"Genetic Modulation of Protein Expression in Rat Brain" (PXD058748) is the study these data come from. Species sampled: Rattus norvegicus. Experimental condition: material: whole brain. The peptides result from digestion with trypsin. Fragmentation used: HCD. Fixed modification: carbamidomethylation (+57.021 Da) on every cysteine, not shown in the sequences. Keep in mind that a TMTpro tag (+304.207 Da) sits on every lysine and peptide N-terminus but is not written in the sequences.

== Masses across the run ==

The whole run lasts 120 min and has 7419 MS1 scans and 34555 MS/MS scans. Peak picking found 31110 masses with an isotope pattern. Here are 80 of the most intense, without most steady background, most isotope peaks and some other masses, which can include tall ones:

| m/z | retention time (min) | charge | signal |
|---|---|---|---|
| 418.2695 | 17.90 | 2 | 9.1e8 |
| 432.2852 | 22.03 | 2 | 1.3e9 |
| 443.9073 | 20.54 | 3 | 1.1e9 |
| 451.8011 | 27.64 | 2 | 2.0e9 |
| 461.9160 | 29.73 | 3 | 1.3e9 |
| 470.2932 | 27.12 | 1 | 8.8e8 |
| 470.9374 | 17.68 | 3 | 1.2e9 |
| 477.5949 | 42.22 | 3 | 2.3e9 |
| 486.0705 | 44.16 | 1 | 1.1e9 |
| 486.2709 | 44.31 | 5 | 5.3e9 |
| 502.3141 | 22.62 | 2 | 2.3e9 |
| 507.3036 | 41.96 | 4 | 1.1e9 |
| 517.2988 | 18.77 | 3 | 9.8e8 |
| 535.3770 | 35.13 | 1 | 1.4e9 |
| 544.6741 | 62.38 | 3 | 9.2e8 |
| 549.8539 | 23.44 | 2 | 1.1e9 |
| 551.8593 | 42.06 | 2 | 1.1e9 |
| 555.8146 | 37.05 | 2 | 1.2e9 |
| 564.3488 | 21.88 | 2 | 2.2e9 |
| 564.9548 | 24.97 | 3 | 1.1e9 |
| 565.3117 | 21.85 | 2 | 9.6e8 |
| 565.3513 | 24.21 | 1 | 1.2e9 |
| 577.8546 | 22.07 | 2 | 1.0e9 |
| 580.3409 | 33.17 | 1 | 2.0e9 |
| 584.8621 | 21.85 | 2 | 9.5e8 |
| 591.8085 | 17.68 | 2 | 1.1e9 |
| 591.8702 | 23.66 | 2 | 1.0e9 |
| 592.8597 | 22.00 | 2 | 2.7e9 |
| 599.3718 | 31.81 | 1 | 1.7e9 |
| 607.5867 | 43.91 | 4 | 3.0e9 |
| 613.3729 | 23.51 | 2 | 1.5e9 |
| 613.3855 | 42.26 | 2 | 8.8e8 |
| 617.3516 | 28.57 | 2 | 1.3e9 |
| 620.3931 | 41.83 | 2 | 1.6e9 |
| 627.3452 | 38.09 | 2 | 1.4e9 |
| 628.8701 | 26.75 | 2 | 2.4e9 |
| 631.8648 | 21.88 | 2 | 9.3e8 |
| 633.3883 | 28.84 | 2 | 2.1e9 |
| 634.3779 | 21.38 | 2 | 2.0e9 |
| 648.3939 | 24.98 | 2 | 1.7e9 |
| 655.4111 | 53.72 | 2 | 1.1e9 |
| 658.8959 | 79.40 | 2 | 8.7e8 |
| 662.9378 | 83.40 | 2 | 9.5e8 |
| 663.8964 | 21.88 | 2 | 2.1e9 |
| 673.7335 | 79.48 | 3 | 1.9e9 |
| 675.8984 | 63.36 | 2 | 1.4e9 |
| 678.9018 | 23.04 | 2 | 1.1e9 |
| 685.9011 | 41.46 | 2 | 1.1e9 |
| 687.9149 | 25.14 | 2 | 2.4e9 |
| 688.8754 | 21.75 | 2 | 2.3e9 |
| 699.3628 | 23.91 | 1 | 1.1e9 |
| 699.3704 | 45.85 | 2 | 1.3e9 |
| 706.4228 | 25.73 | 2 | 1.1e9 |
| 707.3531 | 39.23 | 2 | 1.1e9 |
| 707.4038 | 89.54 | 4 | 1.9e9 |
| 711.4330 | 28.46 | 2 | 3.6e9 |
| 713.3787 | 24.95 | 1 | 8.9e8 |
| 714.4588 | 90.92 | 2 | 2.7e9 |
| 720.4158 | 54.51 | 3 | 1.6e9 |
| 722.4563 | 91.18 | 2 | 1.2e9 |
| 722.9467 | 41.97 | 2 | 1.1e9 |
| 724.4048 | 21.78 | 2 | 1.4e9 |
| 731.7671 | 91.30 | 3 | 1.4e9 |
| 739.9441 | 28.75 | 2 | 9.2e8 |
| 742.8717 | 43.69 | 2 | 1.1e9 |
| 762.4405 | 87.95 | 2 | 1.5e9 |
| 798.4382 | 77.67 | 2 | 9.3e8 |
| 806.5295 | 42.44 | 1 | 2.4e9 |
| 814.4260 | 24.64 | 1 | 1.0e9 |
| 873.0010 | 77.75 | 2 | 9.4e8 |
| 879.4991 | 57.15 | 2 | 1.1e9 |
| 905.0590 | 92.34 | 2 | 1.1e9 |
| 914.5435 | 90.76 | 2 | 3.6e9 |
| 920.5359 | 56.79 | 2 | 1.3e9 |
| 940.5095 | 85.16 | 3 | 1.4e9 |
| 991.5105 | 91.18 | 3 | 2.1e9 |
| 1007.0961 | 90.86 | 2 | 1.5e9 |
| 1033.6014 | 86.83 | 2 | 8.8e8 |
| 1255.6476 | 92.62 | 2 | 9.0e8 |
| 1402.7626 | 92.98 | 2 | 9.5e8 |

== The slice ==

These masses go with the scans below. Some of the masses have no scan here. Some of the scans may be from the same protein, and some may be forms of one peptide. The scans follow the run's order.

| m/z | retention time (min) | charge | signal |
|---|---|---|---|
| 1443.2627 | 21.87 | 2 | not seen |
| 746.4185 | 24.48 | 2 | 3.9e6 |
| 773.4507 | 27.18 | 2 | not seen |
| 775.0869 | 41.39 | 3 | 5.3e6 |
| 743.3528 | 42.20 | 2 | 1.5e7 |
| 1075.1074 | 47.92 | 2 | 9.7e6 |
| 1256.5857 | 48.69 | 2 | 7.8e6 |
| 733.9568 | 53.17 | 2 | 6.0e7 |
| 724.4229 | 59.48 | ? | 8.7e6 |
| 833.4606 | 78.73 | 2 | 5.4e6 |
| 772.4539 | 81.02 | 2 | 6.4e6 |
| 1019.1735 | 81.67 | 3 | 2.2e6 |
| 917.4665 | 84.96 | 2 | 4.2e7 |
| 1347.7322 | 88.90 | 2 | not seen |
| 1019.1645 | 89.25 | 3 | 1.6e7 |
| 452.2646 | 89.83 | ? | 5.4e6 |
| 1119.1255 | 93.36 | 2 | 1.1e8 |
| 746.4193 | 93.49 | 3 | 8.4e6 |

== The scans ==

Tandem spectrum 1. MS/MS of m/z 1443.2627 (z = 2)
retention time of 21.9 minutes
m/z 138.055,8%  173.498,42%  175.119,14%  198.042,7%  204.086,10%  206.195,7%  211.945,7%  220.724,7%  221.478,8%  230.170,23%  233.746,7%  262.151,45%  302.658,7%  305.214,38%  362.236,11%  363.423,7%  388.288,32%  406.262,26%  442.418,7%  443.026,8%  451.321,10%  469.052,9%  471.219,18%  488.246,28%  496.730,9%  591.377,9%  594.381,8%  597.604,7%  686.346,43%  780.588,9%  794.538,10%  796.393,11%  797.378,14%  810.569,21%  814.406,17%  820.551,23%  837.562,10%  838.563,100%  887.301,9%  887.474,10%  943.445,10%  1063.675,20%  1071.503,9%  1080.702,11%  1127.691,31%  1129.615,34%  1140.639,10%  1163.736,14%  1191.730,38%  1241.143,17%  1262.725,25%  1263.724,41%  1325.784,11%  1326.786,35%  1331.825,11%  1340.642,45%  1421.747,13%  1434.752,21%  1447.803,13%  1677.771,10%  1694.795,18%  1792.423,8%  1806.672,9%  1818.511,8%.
Peaks accounted for: 175.119 = y1 +R, 262.151 = y2 +S, 488.246 = y4 +PE, 686.346 = y6 +PT, 814.406 = y7 +Q, 943.445 = y8 +E, 1071.503 = y9 +Q, 1340.642 = y12 +PAT, 1694.795 = y16, 406.262 = b1 +T, 838.563 = b2 +K, 1063.675 = b4 +PQ, 1191.730 = b5 +Q, 471.219 = y4-NH3, 796.393 = y7-H2O, 797.378 = y7-NH3, 1677.771 = y16-NH3, 820.551 = b2-H2O, 810.569 = a2, 1163.736 = a5, 1434.752 = parent-NH3++, 305.214 = intact tag
ID: TKPQQPAGEPATQEQPTPESR
Certainty: high
Source protein: Rabphilin-3A (Rph3a, P47709)

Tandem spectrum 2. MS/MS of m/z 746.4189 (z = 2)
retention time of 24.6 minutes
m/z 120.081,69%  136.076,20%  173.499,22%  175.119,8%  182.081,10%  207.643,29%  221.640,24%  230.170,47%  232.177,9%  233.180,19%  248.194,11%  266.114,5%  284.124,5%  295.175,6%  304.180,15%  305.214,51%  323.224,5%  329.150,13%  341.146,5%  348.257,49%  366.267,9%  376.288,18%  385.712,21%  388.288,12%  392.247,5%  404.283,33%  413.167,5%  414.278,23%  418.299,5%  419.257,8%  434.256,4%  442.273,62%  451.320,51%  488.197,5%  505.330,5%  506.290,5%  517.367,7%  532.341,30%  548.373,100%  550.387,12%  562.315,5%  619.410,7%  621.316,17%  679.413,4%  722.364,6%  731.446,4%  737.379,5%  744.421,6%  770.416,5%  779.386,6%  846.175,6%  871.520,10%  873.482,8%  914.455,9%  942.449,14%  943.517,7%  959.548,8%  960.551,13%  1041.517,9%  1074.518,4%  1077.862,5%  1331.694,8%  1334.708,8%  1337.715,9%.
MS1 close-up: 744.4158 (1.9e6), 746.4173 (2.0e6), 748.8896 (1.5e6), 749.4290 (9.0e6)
Peaks accounted for: 451.320 = y1 +K, 550.387 = y2 +V, 871.520 = y5 +TGY, 419.257 = b1 +N, 506.290 = b2 +S, 621.316 = b3 +D, 722.364 = b4 +T, 779.386 = b5 +G, 942.449 = b6 +Y, 1041.517 = b7 +V, 914.455 = a6, 136.076 = imm Y, 305.214 = intact tag
ID: NSDTGYVK
Certainty: high
Source protein: DCC-interacting protein 13-beta (Appl2, B4F779)

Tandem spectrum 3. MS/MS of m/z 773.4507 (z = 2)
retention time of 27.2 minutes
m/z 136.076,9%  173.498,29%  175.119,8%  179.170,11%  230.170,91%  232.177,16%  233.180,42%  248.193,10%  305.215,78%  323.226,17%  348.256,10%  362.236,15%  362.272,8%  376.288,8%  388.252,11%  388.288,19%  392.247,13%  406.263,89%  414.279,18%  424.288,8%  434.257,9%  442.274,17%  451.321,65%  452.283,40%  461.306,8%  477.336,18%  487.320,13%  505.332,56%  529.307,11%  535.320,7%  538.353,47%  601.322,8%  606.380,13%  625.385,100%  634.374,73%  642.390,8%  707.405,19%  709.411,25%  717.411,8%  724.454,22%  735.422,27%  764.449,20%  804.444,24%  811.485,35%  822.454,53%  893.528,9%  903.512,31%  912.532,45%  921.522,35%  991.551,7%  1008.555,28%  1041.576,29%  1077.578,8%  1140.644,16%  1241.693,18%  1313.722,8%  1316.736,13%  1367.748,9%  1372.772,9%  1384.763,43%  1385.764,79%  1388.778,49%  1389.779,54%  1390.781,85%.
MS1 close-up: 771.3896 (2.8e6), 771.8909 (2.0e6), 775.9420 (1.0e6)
Peaks accounted for: 451.321 = y1 +K, 538.353 = y2 +S, 625.385 = y3 +S, 724.454 = y4 +V, 811.485 = y5 +S, 912.532 = y6 +T, 1041.576 = y7 +E, 1140.644 = y8 +V, 406.263 = b1 +T, 505.332 = b2 +V, 634.374 = b3 +E, 735.422 = b4 +T, 822.454 = b5 +S, 921.522 = b6 +V, 1008.555 = b7 +S, 487.320 = b2-H2O, 717.411 = b4-H2O, 804.444 = b5-H2O, 903.512 = b6-H2O, 1077.578 = b8-H2O, 477.336 = a2, 606.380 = a3, 893.528 = a6, 764.449 = parent-H2O++, 305.215 = intact tag
ID: TVETSVSSK
Certainty: high
Source protein: RIKEN cDNA D430041D05 gene like (G2, A0A8I6GJS5)

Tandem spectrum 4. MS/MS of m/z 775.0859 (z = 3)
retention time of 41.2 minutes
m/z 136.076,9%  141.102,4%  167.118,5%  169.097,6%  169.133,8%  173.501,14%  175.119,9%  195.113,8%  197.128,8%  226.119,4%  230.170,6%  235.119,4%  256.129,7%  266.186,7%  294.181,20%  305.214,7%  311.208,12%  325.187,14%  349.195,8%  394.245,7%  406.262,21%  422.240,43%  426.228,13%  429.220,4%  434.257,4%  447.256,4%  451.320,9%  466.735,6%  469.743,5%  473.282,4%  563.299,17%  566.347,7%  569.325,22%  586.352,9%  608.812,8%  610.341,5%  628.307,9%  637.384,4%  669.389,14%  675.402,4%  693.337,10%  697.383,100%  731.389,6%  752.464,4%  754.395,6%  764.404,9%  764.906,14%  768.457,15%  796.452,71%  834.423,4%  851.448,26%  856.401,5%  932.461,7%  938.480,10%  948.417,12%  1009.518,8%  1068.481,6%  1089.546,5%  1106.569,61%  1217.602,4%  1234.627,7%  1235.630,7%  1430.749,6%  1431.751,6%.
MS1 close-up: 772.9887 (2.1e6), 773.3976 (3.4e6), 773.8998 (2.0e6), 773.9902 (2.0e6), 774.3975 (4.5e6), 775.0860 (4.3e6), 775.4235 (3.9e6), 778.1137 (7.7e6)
Peaks accounted for: 175.119 = y1 +R, 473.282 = y4 +NAL, 610.341 = y5 +H, 754.395 = y7 +GS, 851.448 = y8 +P, 426.228 = y8++, 938.480 = y9 +S, 469.743 = y9++, 1009.518 = y10 +A, 1106.569 = y11 +P, 1234.627 = y12 +Q, 1430.749 = y14 +PV, 764.404 = y15++ +P, 406.262 = b1 +T, 569.325 = b2 +Y, 697.383 = b3 +Q, 796.452 = b4 +V, 834.423 = y8-NH3, 1089.546 = y11-NH3, 1217.602 = y12-NH3, 608.812 = y12-H2O++, 669.389 = a3, 768.457 = a4, 141.102 = int(PA-CO), 167.118 = int(PP-CO), 169.097 = int(PA), 169.133 = int(VP-CO), 195.113 = int(PP), 197.128 = int(VP), 226.119 = int(QP), 256.129 = int(PAS), 294.181 = int(VPP), 325.187 = int(QVP), 422.240 = int(QVPP), 136.076 = imm Y, 305.214 = intact tag, 764.906 = y15++ isotope, 1235.630 = y12 isotope, 1431.751 = y14 isotope
ID: TYQVPPVQPASPGSHNALR
Certainty: medium
Other candidates: TYQVPPVQPASPSGHNALR (very low)
These differ by one swap of neighbours.
Source protein: WD repeat-containing protein 7 (Wdr7, Q9ERH3), if the peptide is right

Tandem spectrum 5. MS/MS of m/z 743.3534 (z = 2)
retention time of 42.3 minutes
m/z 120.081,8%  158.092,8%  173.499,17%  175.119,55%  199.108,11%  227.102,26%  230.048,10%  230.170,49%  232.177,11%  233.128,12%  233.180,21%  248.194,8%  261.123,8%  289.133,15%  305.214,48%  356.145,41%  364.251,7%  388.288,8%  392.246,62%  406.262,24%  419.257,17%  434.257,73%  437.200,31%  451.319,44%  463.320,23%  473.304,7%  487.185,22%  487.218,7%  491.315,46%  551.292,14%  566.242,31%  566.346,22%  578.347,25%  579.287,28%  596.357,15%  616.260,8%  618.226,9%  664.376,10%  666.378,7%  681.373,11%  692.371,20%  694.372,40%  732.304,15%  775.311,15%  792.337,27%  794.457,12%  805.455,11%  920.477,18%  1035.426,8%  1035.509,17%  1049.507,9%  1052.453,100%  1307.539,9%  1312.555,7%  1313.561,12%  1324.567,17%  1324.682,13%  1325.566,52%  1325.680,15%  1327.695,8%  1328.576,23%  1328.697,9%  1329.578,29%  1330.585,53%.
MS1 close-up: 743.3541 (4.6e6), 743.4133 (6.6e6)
Peaks accounted for: 175.119 = y1 +R, 437.200 = y3 +MM, 566.242 = y4 +E, 792.337 = y6 +PE, 1052.453 = y8 +PY, 434.257 = b1 +E, 694.372 = b3 +PY, 1049.507 = b6 +PEE, 158.092 = y1-NH3, 289.133 = y2-NH3, 775.311 = y6-NH3, 1035.426 = y8-NH3, 406.262 = a1, 666.378 = a3, 356.145 = int(PEE), 487.185 = int(PEEM), 487.218 = int(PYPE), 616.260 = int(PYPEE), 618.226 = int(PEEMM), 305.214 = intact tag
ID: EPYPEEMMR
Certainty: high
Source protein: Tight junction protein ZO-1 (Tjp1, A0A0G2K2P5)
Looks chimeric with: NCILDDK/2 at m/z 743.41, with 451.319 = y1, 566.346 = y2, 579.287 = b2, 681.373 = y3, 692.371 = b3, 794.457 = y4, 805.455 = b4, 920.477 = b5, 1035.509 = b6

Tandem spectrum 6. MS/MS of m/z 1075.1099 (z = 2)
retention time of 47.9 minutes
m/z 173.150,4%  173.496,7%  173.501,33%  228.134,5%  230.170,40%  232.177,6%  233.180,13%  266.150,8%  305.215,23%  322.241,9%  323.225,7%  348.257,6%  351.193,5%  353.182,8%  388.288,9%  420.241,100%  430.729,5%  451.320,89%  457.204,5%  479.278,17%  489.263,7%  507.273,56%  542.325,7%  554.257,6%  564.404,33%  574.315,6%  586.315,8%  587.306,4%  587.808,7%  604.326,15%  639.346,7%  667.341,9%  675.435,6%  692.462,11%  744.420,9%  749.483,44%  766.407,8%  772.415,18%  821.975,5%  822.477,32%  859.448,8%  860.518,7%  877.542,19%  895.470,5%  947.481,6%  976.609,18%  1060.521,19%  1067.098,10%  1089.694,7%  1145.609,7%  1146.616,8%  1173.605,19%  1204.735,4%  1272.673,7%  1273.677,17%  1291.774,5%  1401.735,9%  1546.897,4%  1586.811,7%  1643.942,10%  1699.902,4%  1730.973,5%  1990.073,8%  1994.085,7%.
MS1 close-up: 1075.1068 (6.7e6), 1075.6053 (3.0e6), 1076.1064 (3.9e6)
Peaks accounted for: 451.320 = y1 +K, 564.404 = y2 +I, 692.462 = y3 +Q, 749.483 = y4 +G, 877.542 = y5 +Q, 976.609 = y6 +V, 1089.694 = y7 +I, 821.975 = y13++, 420.241 = b1 +D, 507.273 = b2 +S, 604.326 = b3 +P, 772.415 = b5 +PA, 859.448 = b6 +S, 1060.521 = b8 +SN, 1173.605 = b9 +I, 1272.673 = b10 +V, 675.435 = y3-NH3, 860.518 = y5-NH3, 489.263 = b2-H2O, 586.315 = b3-H2O, 479.278 = a2, 744.420 = a5, 1145.609 = a9, 228.134 = int(NI), 266.150 = int(PPA), 353.182 = int(SPPA), 457.204 = int(PASSN), 554.257 = int(PPASSN), 305.215 = intact tag, 1146.616 = a9 isotope
ID: DSPPASSNIVQGQIK
Certainty: high
Source protein: WD repeat-containing protein 7 (Wdr7, Q9ERH3)

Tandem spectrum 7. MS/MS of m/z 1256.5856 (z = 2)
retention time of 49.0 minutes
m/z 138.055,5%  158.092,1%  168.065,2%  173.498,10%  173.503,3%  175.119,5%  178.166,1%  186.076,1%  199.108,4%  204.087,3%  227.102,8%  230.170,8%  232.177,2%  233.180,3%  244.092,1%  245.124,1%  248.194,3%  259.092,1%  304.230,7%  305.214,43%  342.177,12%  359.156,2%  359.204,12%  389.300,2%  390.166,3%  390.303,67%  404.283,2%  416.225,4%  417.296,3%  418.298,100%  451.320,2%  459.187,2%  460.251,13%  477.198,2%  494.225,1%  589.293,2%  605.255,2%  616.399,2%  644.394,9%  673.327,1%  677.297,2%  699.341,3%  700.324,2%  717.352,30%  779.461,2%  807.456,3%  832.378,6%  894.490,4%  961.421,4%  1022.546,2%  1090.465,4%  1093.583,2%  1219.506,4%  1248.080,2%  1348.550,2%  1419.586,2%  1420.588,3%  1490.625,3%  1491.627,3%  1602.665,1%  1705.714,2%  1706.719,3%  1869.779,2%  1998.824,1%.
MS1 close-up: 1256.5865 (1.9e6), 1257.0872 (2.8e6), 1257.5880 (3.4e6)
Peaks accounted for: 175.119 = y1 +R, 359.204 = y3 +PS, 460.251 = y4 +T, 589.293 = y5 +E, 717.352 = y6 +Q, 832.378 = y7 +D, 961.421 = y8 +E, 1090.465 = y9 +E, 1219.506 = y10 +E, 1348.550 = y11 +E, 1419.586 = y12 +A, 1490.625 = y13 +A, 1705.714 = y15 +SQ, 418.298 = b1 +L, 644.394 = b3 +PE, 807.456 = b4 +Y, 894.490 = b5 +S, 1022.546 = b6 +Q, 1093.583 = b7 +A, 158.092 = y1-NH3, 245.124 = y2-NH3, 342.177 = y3-NH3, 699.341 = y6-H2O, 700.324 = y6-NH3, 390.303 = a1, 616.399 = a3, 779.461 = a4, 1248.080 = parent-NH3++, 199.108 = int(TP), 227.102 = int(PE), 244.092 = int(DQ), 259.092 = int(EE), 359.156 = int(QET), 390.166 = int(PEY), 477.198 = int(PEYS), 605.255 = int(PEYSQ), 305.214 = intact tag, 1420.588 = y12 isotope, 1491.627 = y13 isotope, 1706.719 = y15 isotope
ID: LPEYSQAAEEEEDQETPSR
Certainty: high
Source protein: Apoptotic chromatin condensation inducer in the nucleus (Acin1, E9PST5)

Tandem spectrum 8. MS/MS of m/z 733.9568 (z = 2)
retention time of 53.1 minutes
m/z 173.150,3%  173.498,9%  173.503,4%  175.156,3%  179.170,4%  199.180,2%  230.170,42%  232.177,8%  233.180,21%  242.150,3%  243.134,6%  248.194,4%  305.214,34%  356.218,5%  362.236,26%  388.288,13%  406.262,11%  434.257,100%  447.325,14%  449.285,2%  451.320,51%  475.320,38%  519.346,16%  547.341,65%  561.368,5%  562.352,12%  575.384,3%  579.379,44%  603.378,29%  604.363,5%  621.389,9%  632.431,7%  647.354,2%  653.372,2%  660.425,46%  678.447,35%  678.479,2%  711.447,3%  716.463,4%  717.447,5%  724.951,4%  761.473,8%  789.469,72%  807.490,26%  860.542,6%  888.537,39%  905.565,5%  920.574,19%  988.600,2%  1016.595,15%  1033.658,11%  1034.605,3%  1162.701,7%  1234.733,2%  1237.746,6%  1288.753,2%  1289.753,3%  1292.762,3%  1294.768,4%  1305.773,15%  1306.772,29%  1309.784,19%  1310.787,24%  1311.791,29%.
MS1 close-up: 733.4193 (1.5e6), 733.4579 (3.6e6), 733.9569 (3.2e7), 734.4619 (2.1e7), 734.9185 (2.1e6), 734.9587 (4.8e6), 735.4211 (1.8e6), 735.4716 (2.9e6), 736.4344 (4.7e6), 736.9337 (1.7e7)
Peaks accounted for: 451.320 = y1 +K, 579.379 = y2 +Q, 678.447 = y3 +V, 807.490 = y4 +E, 920.574 = y5 +I, 1033.658 = y6 +I, 434.257 = b1 +E, 547.341 = b2 +I, 660.425 = b3 +I, 789.469 = b4 +E, 888.537 = b5 +V, 1016.595 = b6 +Q, 561.368 = y2-H2O, 562.352 = y2-NH3, 406.262 = a1, 519.346 = a2, 632.431 = a3, 761.473 = a4, 860.542 = a5, 988.600 = a6, 724.951 = parent-H2O++, 243.134 = int(IE), 356.218 = int(IIE), 305.214 = intact tag
ID: EIIEVQK
Certainty: fairly high
Source protein: DCC-interacting protein 13-beta (Appl2, B4F779)

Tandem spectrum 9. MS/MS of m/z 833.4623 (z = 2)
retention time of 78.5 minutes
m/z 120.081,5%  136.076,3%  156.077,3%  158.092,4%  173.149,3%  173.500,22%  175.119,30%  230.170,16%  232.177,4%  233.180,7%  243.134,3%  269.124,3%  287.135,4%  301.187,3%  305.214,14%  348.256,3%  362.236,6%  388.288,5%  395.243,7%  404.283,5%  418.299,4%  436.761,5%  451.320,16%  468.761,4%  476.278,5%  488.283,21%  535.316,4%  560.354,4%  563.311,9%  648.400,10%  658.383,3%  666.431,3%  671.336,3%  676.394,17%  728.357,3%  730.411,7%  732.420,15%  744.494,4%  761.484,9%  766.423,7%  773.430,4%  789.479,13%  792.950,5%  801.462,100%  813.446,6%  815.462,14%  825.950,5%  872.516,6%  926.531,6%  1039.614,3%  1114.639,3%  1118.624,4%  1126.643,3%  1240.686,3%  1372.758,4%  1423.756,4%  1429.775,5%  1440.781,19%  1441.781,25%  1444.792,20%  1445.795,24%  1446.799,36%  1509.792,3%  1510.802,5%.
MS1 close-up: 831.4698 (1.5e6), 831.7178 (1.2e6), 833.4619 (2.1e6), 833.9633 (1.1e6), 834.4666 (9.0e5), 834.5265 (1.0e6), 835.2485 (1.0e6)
Peaks accounted for: 175.119 = y1 +R, 488.283 = y4 +ALE, 730.411 = y6 +LE, 362.236 = b1 +G, 476.278 = b2 +N, 563.311 = b3 +S, 676.394 = b4 +I, 789.479 = b5 +I, 158.092 = y1-NH3, 287.135 = y2-NH3, 813.446 = y7-CH4SO, 926.531 = y8-CH4SO, 1039.614 = y9-CH4SO, 1126.643 = y10-CH4SO, 1240.686 = y11-CH4SO, 658.383 = b4-H2O, 872.516 = b6-CH4SO, 1114.639 = b8-CH4SO, 535.316 = a3, 648.400 = a4, 761.484 = a5, 801.462 = parent-CH4SO++, 305.214 = intact tag
ID: GNSIIM(+15.99)LEALER
Certainty: high
Source protein: Small nuclear ribonucleoprotein G (Snrpg, B5DEP7)

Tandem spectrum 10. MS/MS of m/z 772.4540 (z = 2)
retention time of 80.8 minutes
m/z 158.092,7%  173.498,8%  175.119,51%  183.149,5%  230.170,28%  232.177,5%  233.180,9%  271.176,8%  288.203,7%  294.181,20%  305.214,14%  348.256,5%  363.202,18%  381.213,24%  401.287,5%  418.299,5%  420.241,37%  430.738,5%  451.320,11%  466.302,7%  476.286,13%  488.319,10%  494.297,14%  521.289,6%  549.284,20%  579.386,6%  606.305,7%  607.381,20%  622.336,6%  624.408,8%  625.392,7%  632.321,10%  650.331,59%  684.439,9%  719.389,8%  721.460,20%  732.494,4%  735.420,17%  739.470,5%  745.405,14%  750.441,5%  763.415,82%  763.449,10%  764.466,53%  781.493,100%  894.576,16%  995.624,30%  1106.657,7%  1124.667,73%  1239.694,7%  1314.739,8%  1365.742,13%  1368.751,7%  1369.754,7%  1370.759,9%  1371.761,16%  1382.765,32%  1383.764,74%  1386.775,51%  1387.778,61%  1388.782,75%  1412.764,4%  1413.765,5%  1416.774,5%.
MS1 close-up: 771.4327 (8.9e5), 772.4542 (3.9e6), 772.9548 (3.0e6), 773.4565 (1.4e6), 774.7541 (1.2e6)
Peaks accounted for: 175.119 = y1 +R, 288.203 = y2 +L, 401.287 = y3 +L, 488.319 = y4 +S, 684.439 = y6 +PV, 781.493 = y7 +P, 894.576 = y8 +I, 995.624 = y9 +T, 1124.667 = y10 +E, 420.241 = b1 +D, 549.284 = b2 +E, 650.331 = b3 +T, 763.415 = b4 +I, 158.092 = y1-NH3, 271.176 = y2-NH3, 764.466 = y7-NH3, 1106.657 = y10-H2O, 632.321 = b3-H2O, 745.405 = b4-H2O, 521.289 = a2, 622.336 = a3, 735.420 = a4, 763.449 = parent-H2O++, 294.181 = int(PPV), 381.213 = int(PPVS), 494.297 = int(PPVSL), 607.381 = int(PPVSLL), 305.214 = intact tag
ID: DETIPPVSLLR
Certainty: high
Source protein: Acyl-coenzyme A thioesterase 2, mitochondrial (Acot2, O55171)

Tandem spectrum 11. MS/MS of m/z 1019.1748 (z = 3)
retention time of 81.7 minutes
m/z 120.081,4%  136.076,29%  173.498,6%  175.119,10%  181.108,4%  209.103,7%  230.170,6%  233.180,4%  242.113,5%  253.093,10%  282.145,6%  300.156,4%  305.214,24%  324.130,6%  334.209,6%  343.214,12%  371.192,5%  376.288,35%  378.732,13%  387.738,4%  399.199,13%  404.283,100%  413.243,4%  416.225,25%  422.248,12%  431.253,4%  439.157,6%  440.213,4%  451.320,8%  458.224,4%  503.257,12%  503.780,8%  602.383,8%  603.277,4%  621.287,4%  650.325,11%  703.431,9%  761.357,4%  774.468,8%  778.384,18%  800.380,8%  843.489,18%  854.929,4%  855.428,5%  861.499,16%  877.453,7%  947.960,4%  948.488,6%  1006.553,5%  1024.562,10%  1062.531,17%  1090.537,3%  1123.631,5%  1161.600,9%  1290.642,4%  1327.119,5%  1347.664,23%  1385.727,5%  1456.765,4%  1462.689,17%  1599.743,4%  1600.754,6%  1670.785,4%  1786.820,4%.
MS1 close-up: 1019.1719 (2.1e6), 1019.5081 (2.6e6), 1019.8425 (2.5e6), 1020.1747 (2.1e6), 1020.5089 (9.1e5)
Peaks accounted for: 175.119 = y1 +R, 416.225 = y4 +PGS, 503.257 = y5 +S, 650.325 = y6 +F, 778.384 = y7 +Q, 877.453 = y8 +V, 948.488 = y9 +A, 1062.531 = y10 +N, 1161.600 = y11 +V, 1290.642 = y12 +E, 1347.664 = y13 +G, 1462.689 = y14 +D, 1599.743 = y15 +H, 800.380 = y15++, 1670.785 = y16 +A, 404.283 = b1 +V, 602.383 = b3 +PT, 703.431 = b4 +T, 774.468 = b5 +A, 861.499 = b6 +S, 1024.562 = b7 +Y, 1123.631 = b8 +V, 1385.727 = b10 +FD, 1456.765 = b11 +A, 854.929 = b13++ +HD, 947.960 = b15++ +GE, 399.199 = y4-NH3, 761.357 = y7-NH3, 843.489 = b6-H2O, 1006.553 = b7-H2O, 376.288 = a1, 181.108 = int(AH-CO), 209.103 = int(AH), 242.113 = int(SPG), 253.093 = int(HD), 282.145 = int(PTT-H2O), 300.156 = int(PTT), 324.130 = int(DAH), 371.192 = int(PTTA), 439.157 = int(DAHD), 458.224 = int(PTTAS), 621.287 = int(PTTASY), 120.081 = imm F, 136.076 = imm Y, 305.214 = intact tag, 855.428 = b13++ isotope, 1600.754 = y15 isotope
ID: VPTTASYVFDAHDGEVNAVQFSPGSR
Certainty: high
Source protein: Autophagy-related protein 16-1 (Atg16l1, A0A0G2K9U6)

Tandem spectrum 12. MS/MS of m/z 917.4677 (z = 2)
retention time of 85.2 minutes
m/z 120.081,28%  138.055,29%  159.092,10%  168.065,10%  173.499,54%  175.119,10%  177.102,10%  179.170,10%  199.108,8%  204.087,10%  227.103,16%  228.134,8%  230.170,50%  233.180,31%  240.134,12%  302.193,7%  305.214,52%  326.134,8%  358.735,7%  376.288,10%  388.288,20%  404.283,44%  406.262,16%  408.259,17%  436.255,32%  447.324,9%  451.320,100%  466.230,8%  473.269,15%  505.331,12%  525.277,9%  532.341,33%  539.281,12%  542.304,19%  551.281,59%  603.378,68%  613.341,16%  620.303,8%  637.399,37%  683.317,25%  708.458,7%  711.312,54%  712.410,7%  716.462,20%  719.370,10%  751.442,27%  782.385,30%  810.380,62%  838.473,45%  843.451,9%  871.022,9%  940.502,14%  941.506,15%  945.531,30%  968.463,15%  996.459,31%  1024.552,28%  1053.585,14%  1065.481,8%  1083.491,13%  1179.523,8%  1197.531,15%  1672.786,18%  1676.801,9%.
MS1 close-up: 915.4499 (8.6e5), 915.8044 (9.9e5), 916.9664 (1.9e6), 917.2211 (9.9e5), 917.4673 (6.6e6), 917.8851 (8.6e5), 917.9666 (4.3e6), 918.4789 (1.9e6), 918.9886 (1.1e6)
Peaks accounted for: 451.320 = y1 +K, 637.399 = y2 +W, 751.442 = y3 +N, 838.473 = y4 +S, 1024.552 = y5 +W, 436.255 = b1 +M, 551.281 = b2 +D, 711.312 = b3 +C, 810.380 = b4 +V, 996.459 = b5 +W, 1083.491 = b6 +S, 1197.531 = b7 +N, 1065.481 = b6-H2O, 1179.523 = b7-H2O, 408.259 = a1, 683.317 = a3, 782.385 = a4, 968.463 = a5, 159.092 = imm W, 305.214 = intact tag
ID: MDCVWSNWK
Certainty: high
Source protein: Isoform RTN1-S of Reticulon-1 (Rtn1, Q64548-2)

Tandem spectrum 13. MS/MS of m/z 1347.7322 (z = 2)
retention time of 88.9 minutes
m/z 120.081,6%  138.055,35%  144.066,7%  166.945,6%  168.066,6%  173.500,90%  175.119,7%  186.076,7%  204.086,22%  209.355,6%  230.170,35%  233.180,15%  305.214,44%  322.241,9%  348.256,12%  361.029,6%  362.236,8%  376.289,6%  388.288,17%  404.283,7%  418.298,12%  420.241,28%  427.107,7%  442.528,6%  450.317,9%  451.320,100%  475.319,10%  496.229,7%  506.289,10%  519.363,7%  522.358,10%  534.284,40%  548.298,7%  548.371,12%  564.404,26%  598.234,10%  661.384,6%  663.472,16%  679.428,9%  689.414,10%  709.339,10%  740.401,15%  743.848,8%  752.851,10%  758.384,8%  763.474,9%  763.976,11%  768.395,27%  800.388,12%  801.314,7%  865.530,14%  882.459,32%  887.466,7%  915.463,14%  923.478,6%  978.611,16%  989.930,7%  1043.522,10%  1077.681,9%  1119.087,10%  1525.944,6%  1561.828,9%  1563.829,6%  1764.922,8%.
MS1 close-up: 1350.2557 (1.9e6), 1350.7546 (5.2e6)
Peaks accounted for: 451.320 = y1 +K, 564.404 = y2 +L, 663.472 = y3 +V, 865.530 = y5 +SD, 978.611 = y6 +I, 1077.681 = y7 +V, 420.241 = b1 +D, 534.284 = b2 +N, 768.395 = b4 +PH, 915.463 = b5 +F, 1043.522 = b6 +Q, 709.339 = b10++, 752.851 = b11++ +S, 743.848 = b11-H2O++, 800.388 = b12-H2O++, 506.289 = a2, 740.401 = a4, 887.466 = a5, 496.229 = int(NPHF), 120.081 = imm F, 305.214 = intact tag
ID: DNPHFQSGETSIVISDVLK
Certainty: high
Source protein: Tight junction protein ZO-1 (Tjp1, A0A0G2K2P5)

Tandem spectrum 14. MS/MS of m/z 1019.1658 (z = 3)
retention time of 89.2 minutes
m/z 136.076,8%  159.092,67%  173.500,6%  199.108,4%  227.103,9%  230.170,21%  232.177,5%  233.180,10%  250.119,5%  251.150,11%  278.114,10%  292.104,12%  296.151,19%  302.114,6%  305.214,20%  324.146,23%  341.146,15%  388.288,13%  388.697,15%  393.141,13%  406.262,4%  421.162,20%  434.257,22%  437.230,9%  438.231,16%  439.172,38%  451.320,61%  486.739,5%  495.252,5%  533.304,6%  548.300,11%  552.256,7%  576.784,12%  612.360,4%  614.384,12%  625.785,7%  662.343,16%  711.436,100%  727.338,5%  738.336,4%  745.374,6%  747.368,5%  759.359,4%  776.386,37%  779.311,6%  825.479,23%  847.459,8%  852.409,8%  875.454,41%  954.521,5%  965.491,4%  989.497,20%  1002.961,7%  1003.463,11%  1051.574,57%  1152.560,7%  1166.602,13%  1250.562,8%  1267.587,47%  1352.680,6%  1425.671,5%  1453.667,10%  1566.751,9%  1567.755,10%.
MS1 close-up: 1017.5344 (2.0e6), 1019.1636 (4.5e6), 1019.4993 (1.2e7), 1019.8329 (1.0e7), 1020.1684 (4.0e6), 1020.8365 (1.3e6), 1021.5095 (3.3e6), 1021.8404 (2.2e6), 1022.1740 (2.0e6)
Peaks accounted for: 451.320 = y1 +K, 614.384 = y2 +Y, 711.436 = y3 +P, 825.479 = y4 +N, 954.521 = y5 +E, 1051.574 = y6 +P, 1166.602 = y7 +D, 1352.680 = y8 +W, 745.374 = y9++ +H, 434.257 = b1 +E, 548.300 = b2 +N, 662.343 = b3 +N, 776.386 = b4 +N, 875.454 = b5 +V, 989.497 = b6 +N, 1152.560 = b7 +Y, 1267.587 = b8 +D, 1453.667 = b9 +W, 1566.751 = b10 +I, 852.409 = b11++ +H, 1002.961 = b13++ +WD, 759.359 = b4-NH3, 1250.562 = b8-NH3, 406.262 = a1, 847.459 = a5, 1425.671 = a9, 199.108 = int(PE-CO), 227.103 = int(PE), 250.119 = int(NY-CO), 251.150 = int(IH), 278.114 = int(NY), 296.151 = int(HW-CO), 302.114 = int(DW), 324.146 = int(HW), 341.146 = int(PEN), 393.141 = int(NYD), 437.230 = int(WIH), 439.172 = int(HWD), 552.256 = int(DWIH), 136.076 = imm Y, 159.092 = imm W, 305.214 = intact tag, 1003.463 = b13++ isotope, 1567.755 = b10 isotope
ID: ENNNVNYDWIHWDPENPYK
Certainty: high
Source protein: 1,4-alpha-glucan branching enzyme (Gbe1, A0A0G2JTB2)

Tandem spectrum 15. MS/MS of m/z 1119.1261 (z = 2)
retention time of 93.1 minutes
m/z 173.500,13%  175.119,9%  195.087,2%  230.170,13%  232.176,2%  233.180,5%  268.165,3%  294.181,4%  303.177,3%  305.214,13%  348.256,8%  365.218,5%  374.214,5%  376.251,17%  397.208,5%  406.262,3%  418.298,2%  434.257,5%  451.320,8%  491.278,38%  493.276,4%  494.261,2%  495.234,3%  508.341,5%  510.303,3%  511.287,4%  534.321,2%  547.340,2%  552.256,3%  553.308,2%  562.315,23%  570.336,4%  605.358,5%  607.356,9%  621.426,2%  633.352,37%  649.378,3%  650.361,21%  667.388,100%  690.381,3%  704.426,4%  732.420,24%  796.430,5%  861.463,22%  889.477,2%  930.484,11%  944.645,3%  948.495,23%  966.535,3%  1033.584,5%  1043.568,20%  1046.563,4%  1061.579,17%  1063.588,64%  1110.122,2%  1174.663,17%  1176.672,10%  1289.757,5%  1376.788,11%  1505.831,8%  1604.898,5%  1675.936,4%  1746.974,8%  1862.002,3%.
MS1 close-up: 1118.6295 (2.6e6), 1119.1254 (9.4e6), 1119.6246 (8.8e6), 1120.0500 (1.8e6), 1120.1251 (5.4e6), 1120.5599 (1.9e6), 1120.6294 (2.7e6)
Peaks accounted for: 175.119 = y1 +R, 303.177 = y2 +Q, 374.214 = y3 +A, 570.336 = y5 +PV, 667.388 = y6 +P, 796.430 = y7 +E, 966.535 = y9 +GL, 1063.588 = y10 +P, 1176.672 = y11 +I, 1289.757 = y12 +L, 1376.788 = y13 +S, 1505.831 = y14 +E, 1604.898 = y15 +V, 1675.936 = y16 +A, 1746.974 = y17 +A, 1862.002 = y18 +D, 376.251 = b1 +A, 491.278 = b2 +D, 562.315 = b3 +A, 633.352 = b4 +A, 732.420 = b5 +V, 861.463 = b6 +E, 948.495 = b7 +S, 1061.579 = b8 +L, 1174.663 = b9 +I, 553.308 = y5-NH3, 650.361 = y6-NH3, 1046.563 = y10-NH3, 930.484 = b7-H2O, 1043.568 = b8-H2O, 348.256 = a1, 534.321 = a3, 605.358 = a4, 704.426 = a5, 1033.584 = a8, 1110.122 = parent-H2O++, 268.165 = int(IPG), 294.181 = int(PPV), 365.218 = int(PPVA), 397.208 = int(PGLE), 493.276 = int(PPVAQ), 494.261 = int(PGLEP), 305.214 = intact tag
ID: ADAAVESLIPGLEPPVAQR
Certainty: high
Source protein: AP2-associated protein kinase 1 (Aak1, P0C1X8)

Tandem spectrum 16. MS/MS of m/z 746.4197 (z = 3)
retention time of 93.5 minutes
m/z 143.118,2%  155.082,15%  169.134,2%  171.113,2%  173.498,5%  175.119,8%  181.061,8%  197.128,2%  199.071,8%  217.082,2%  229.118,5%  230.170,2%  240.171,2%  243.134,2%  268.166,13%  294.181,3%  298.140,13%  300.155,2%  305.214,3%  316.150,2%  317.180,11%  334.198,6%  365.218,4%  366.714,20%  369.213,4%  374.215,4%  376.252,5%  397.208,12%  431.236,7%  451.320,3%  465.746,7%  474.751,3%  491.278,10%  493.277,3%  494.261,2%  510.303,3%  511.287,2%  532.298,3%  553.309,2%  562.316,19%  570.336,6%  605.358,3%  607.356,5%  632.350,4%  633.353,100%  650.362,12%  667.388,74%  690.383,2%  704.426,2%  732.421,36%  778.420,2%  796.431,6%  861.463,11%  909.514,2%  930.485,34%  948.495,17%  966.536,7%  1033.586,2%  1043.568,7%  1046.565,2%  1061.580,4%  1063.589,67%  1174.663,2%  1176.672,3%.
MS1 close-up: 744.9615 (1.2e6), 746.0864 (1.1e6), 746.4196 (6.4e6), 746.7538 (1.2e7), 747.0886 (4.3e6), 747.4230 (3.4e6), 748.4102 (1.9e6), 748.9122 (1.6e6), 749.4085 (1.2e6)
The same neutral mass as scan 15, at another charge and at about the same time. Recurring here: that scan's y1, y3, y5, y6, y7, y9, y10 and y11.
Peaks accounted for: 175.119 = y1 +R, 374.215 = y3 +AQ, 570.336 = y5 +PV, 667.388 = y6 +P, 334.198 = y6++, 796.431 = y7 +E, 909.514 = y8 +L, 966.536 = y9 +G, 1063.589 = y10 +P, 532.298 = y10++, 1176.672 = y11 +I, 376.252 = b1 +A, 491.278 = b2 +D, 562.316 = b3 +A, 633.353 = b4 +A, 732.421 = b5 +V, 861.463 = b6 +E, 948.495 = b7 +S, 1061.580 = b8 +L, 1174.663 = b9 +I, 553.309 = y5-NH3, 650.362 = y6-NH3, 778.420 = y7-H2O, 1046.565 = y10-NH3, 930.485 = b7-H2O, 1043.568 = b8-H2O, 605.358 = a4, 704.426 = a5, 1033.586 = a8, 143.118 = int(AV-CO), 155.082 = int(PG), 169.134 = int(PV-CO), 171.113 = int(AV), 197.128 = int(PV), 199.071 = int(ES-H2O), 217.082 = int(ES), 229.118 = int(VE), 243.134 = int(LE), 268.166 = int(IPG), 294.181 = int(PPV), 298.140 = int(VES-H2O), 300.155 = int(AVE), 316.150 = int(VES), 365.218 = int(PPVA), 397.208 = int(PGLE), 493.277 = int(PPVAQ), 494.261 = int(PGLEP), 305.214 = intact tag
ID: ADAAVESLIPGLEPPVAQR
Certainty: high
Source protein: AP2-associated protein kinase 1 (Aak1, P0C1X8)

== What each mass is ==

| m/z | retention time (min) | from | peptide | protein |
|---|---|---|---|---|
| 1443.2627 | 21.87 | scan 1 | TKPQQPAGEPATQEQPTPESR | Rph3a |
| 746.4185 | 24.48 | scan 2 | NSDTGYVK | Appl2 |
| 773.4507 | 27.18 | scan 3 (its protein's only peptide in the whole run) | TVETSVSSK | RIKEN cDNA D430041D05 gene like (A0A8I6GJS5) (rests on one peptide) |
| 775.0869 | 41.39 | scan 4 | TYQVPPVQPASPGSHNALR (uncertain) | Wdr7, if the peptide is right |
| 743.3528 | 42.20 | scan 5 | EPYPEEMMR | Tjp1 |
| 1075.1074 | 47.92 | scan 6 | DSPPASSNIVQGQIK | Wdr7 |
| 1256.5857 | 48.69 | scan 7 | LPEYSQAAEEEEDQETPSR | Acin1 |
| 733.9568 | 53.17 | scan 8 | EIIEVQK | Appl2 |
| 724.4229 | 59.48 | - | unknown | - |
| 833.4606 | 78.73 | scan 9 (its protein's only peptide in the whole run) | GNSIIM(+15.99)LEALER | Snrpg (rests on one peptide) |
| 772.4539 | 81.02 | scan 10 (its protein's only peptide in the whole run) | DETIPPVSLLR | Acot2 (rests on one peptide) |
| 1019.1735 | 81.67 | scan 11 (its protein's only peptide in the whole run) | VPTTASYVFDAHDGEVNAVQFSPGSR | Atg16l1 (rests on one peptide) |
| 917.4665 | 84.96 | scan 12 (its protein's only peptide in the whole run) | MDCVWSNWK | Rtn1 (rests on one peptide) |
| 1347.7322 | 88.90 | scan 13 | DNPHFQSGETSIVISDVLK | Tjp1 |
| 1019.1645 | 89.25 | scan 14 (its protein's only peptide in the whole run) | ENNNVNYDWIHWDPENPYK | Gbe1 (rests on one peptide) |
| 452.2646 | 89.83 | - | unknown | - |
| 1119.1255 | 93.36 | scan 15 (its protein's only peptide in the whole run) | ADAAVESLIPGLEPPVAQR | Aak1 (rests on one peptide) |
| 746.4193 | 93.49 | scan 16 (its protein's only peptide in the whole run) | ADAAVESLIPGLEPPVAQR | Aak1 (rests on one peptide) |

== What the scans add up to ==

- Scans 2 and 8: 2 peptides of DCC-interacting protein 13-beta (Appl2, B4F779). These scans cover residues 419-426 and 612-618 of its 662 residues.
- Scans 5 and 13: 2 peptides of Tight junction protein ZO-1 (Tjp1, A0A0G2K2P5). These scans cover residues 43-61 and 1006-1014 of its 1765 residues.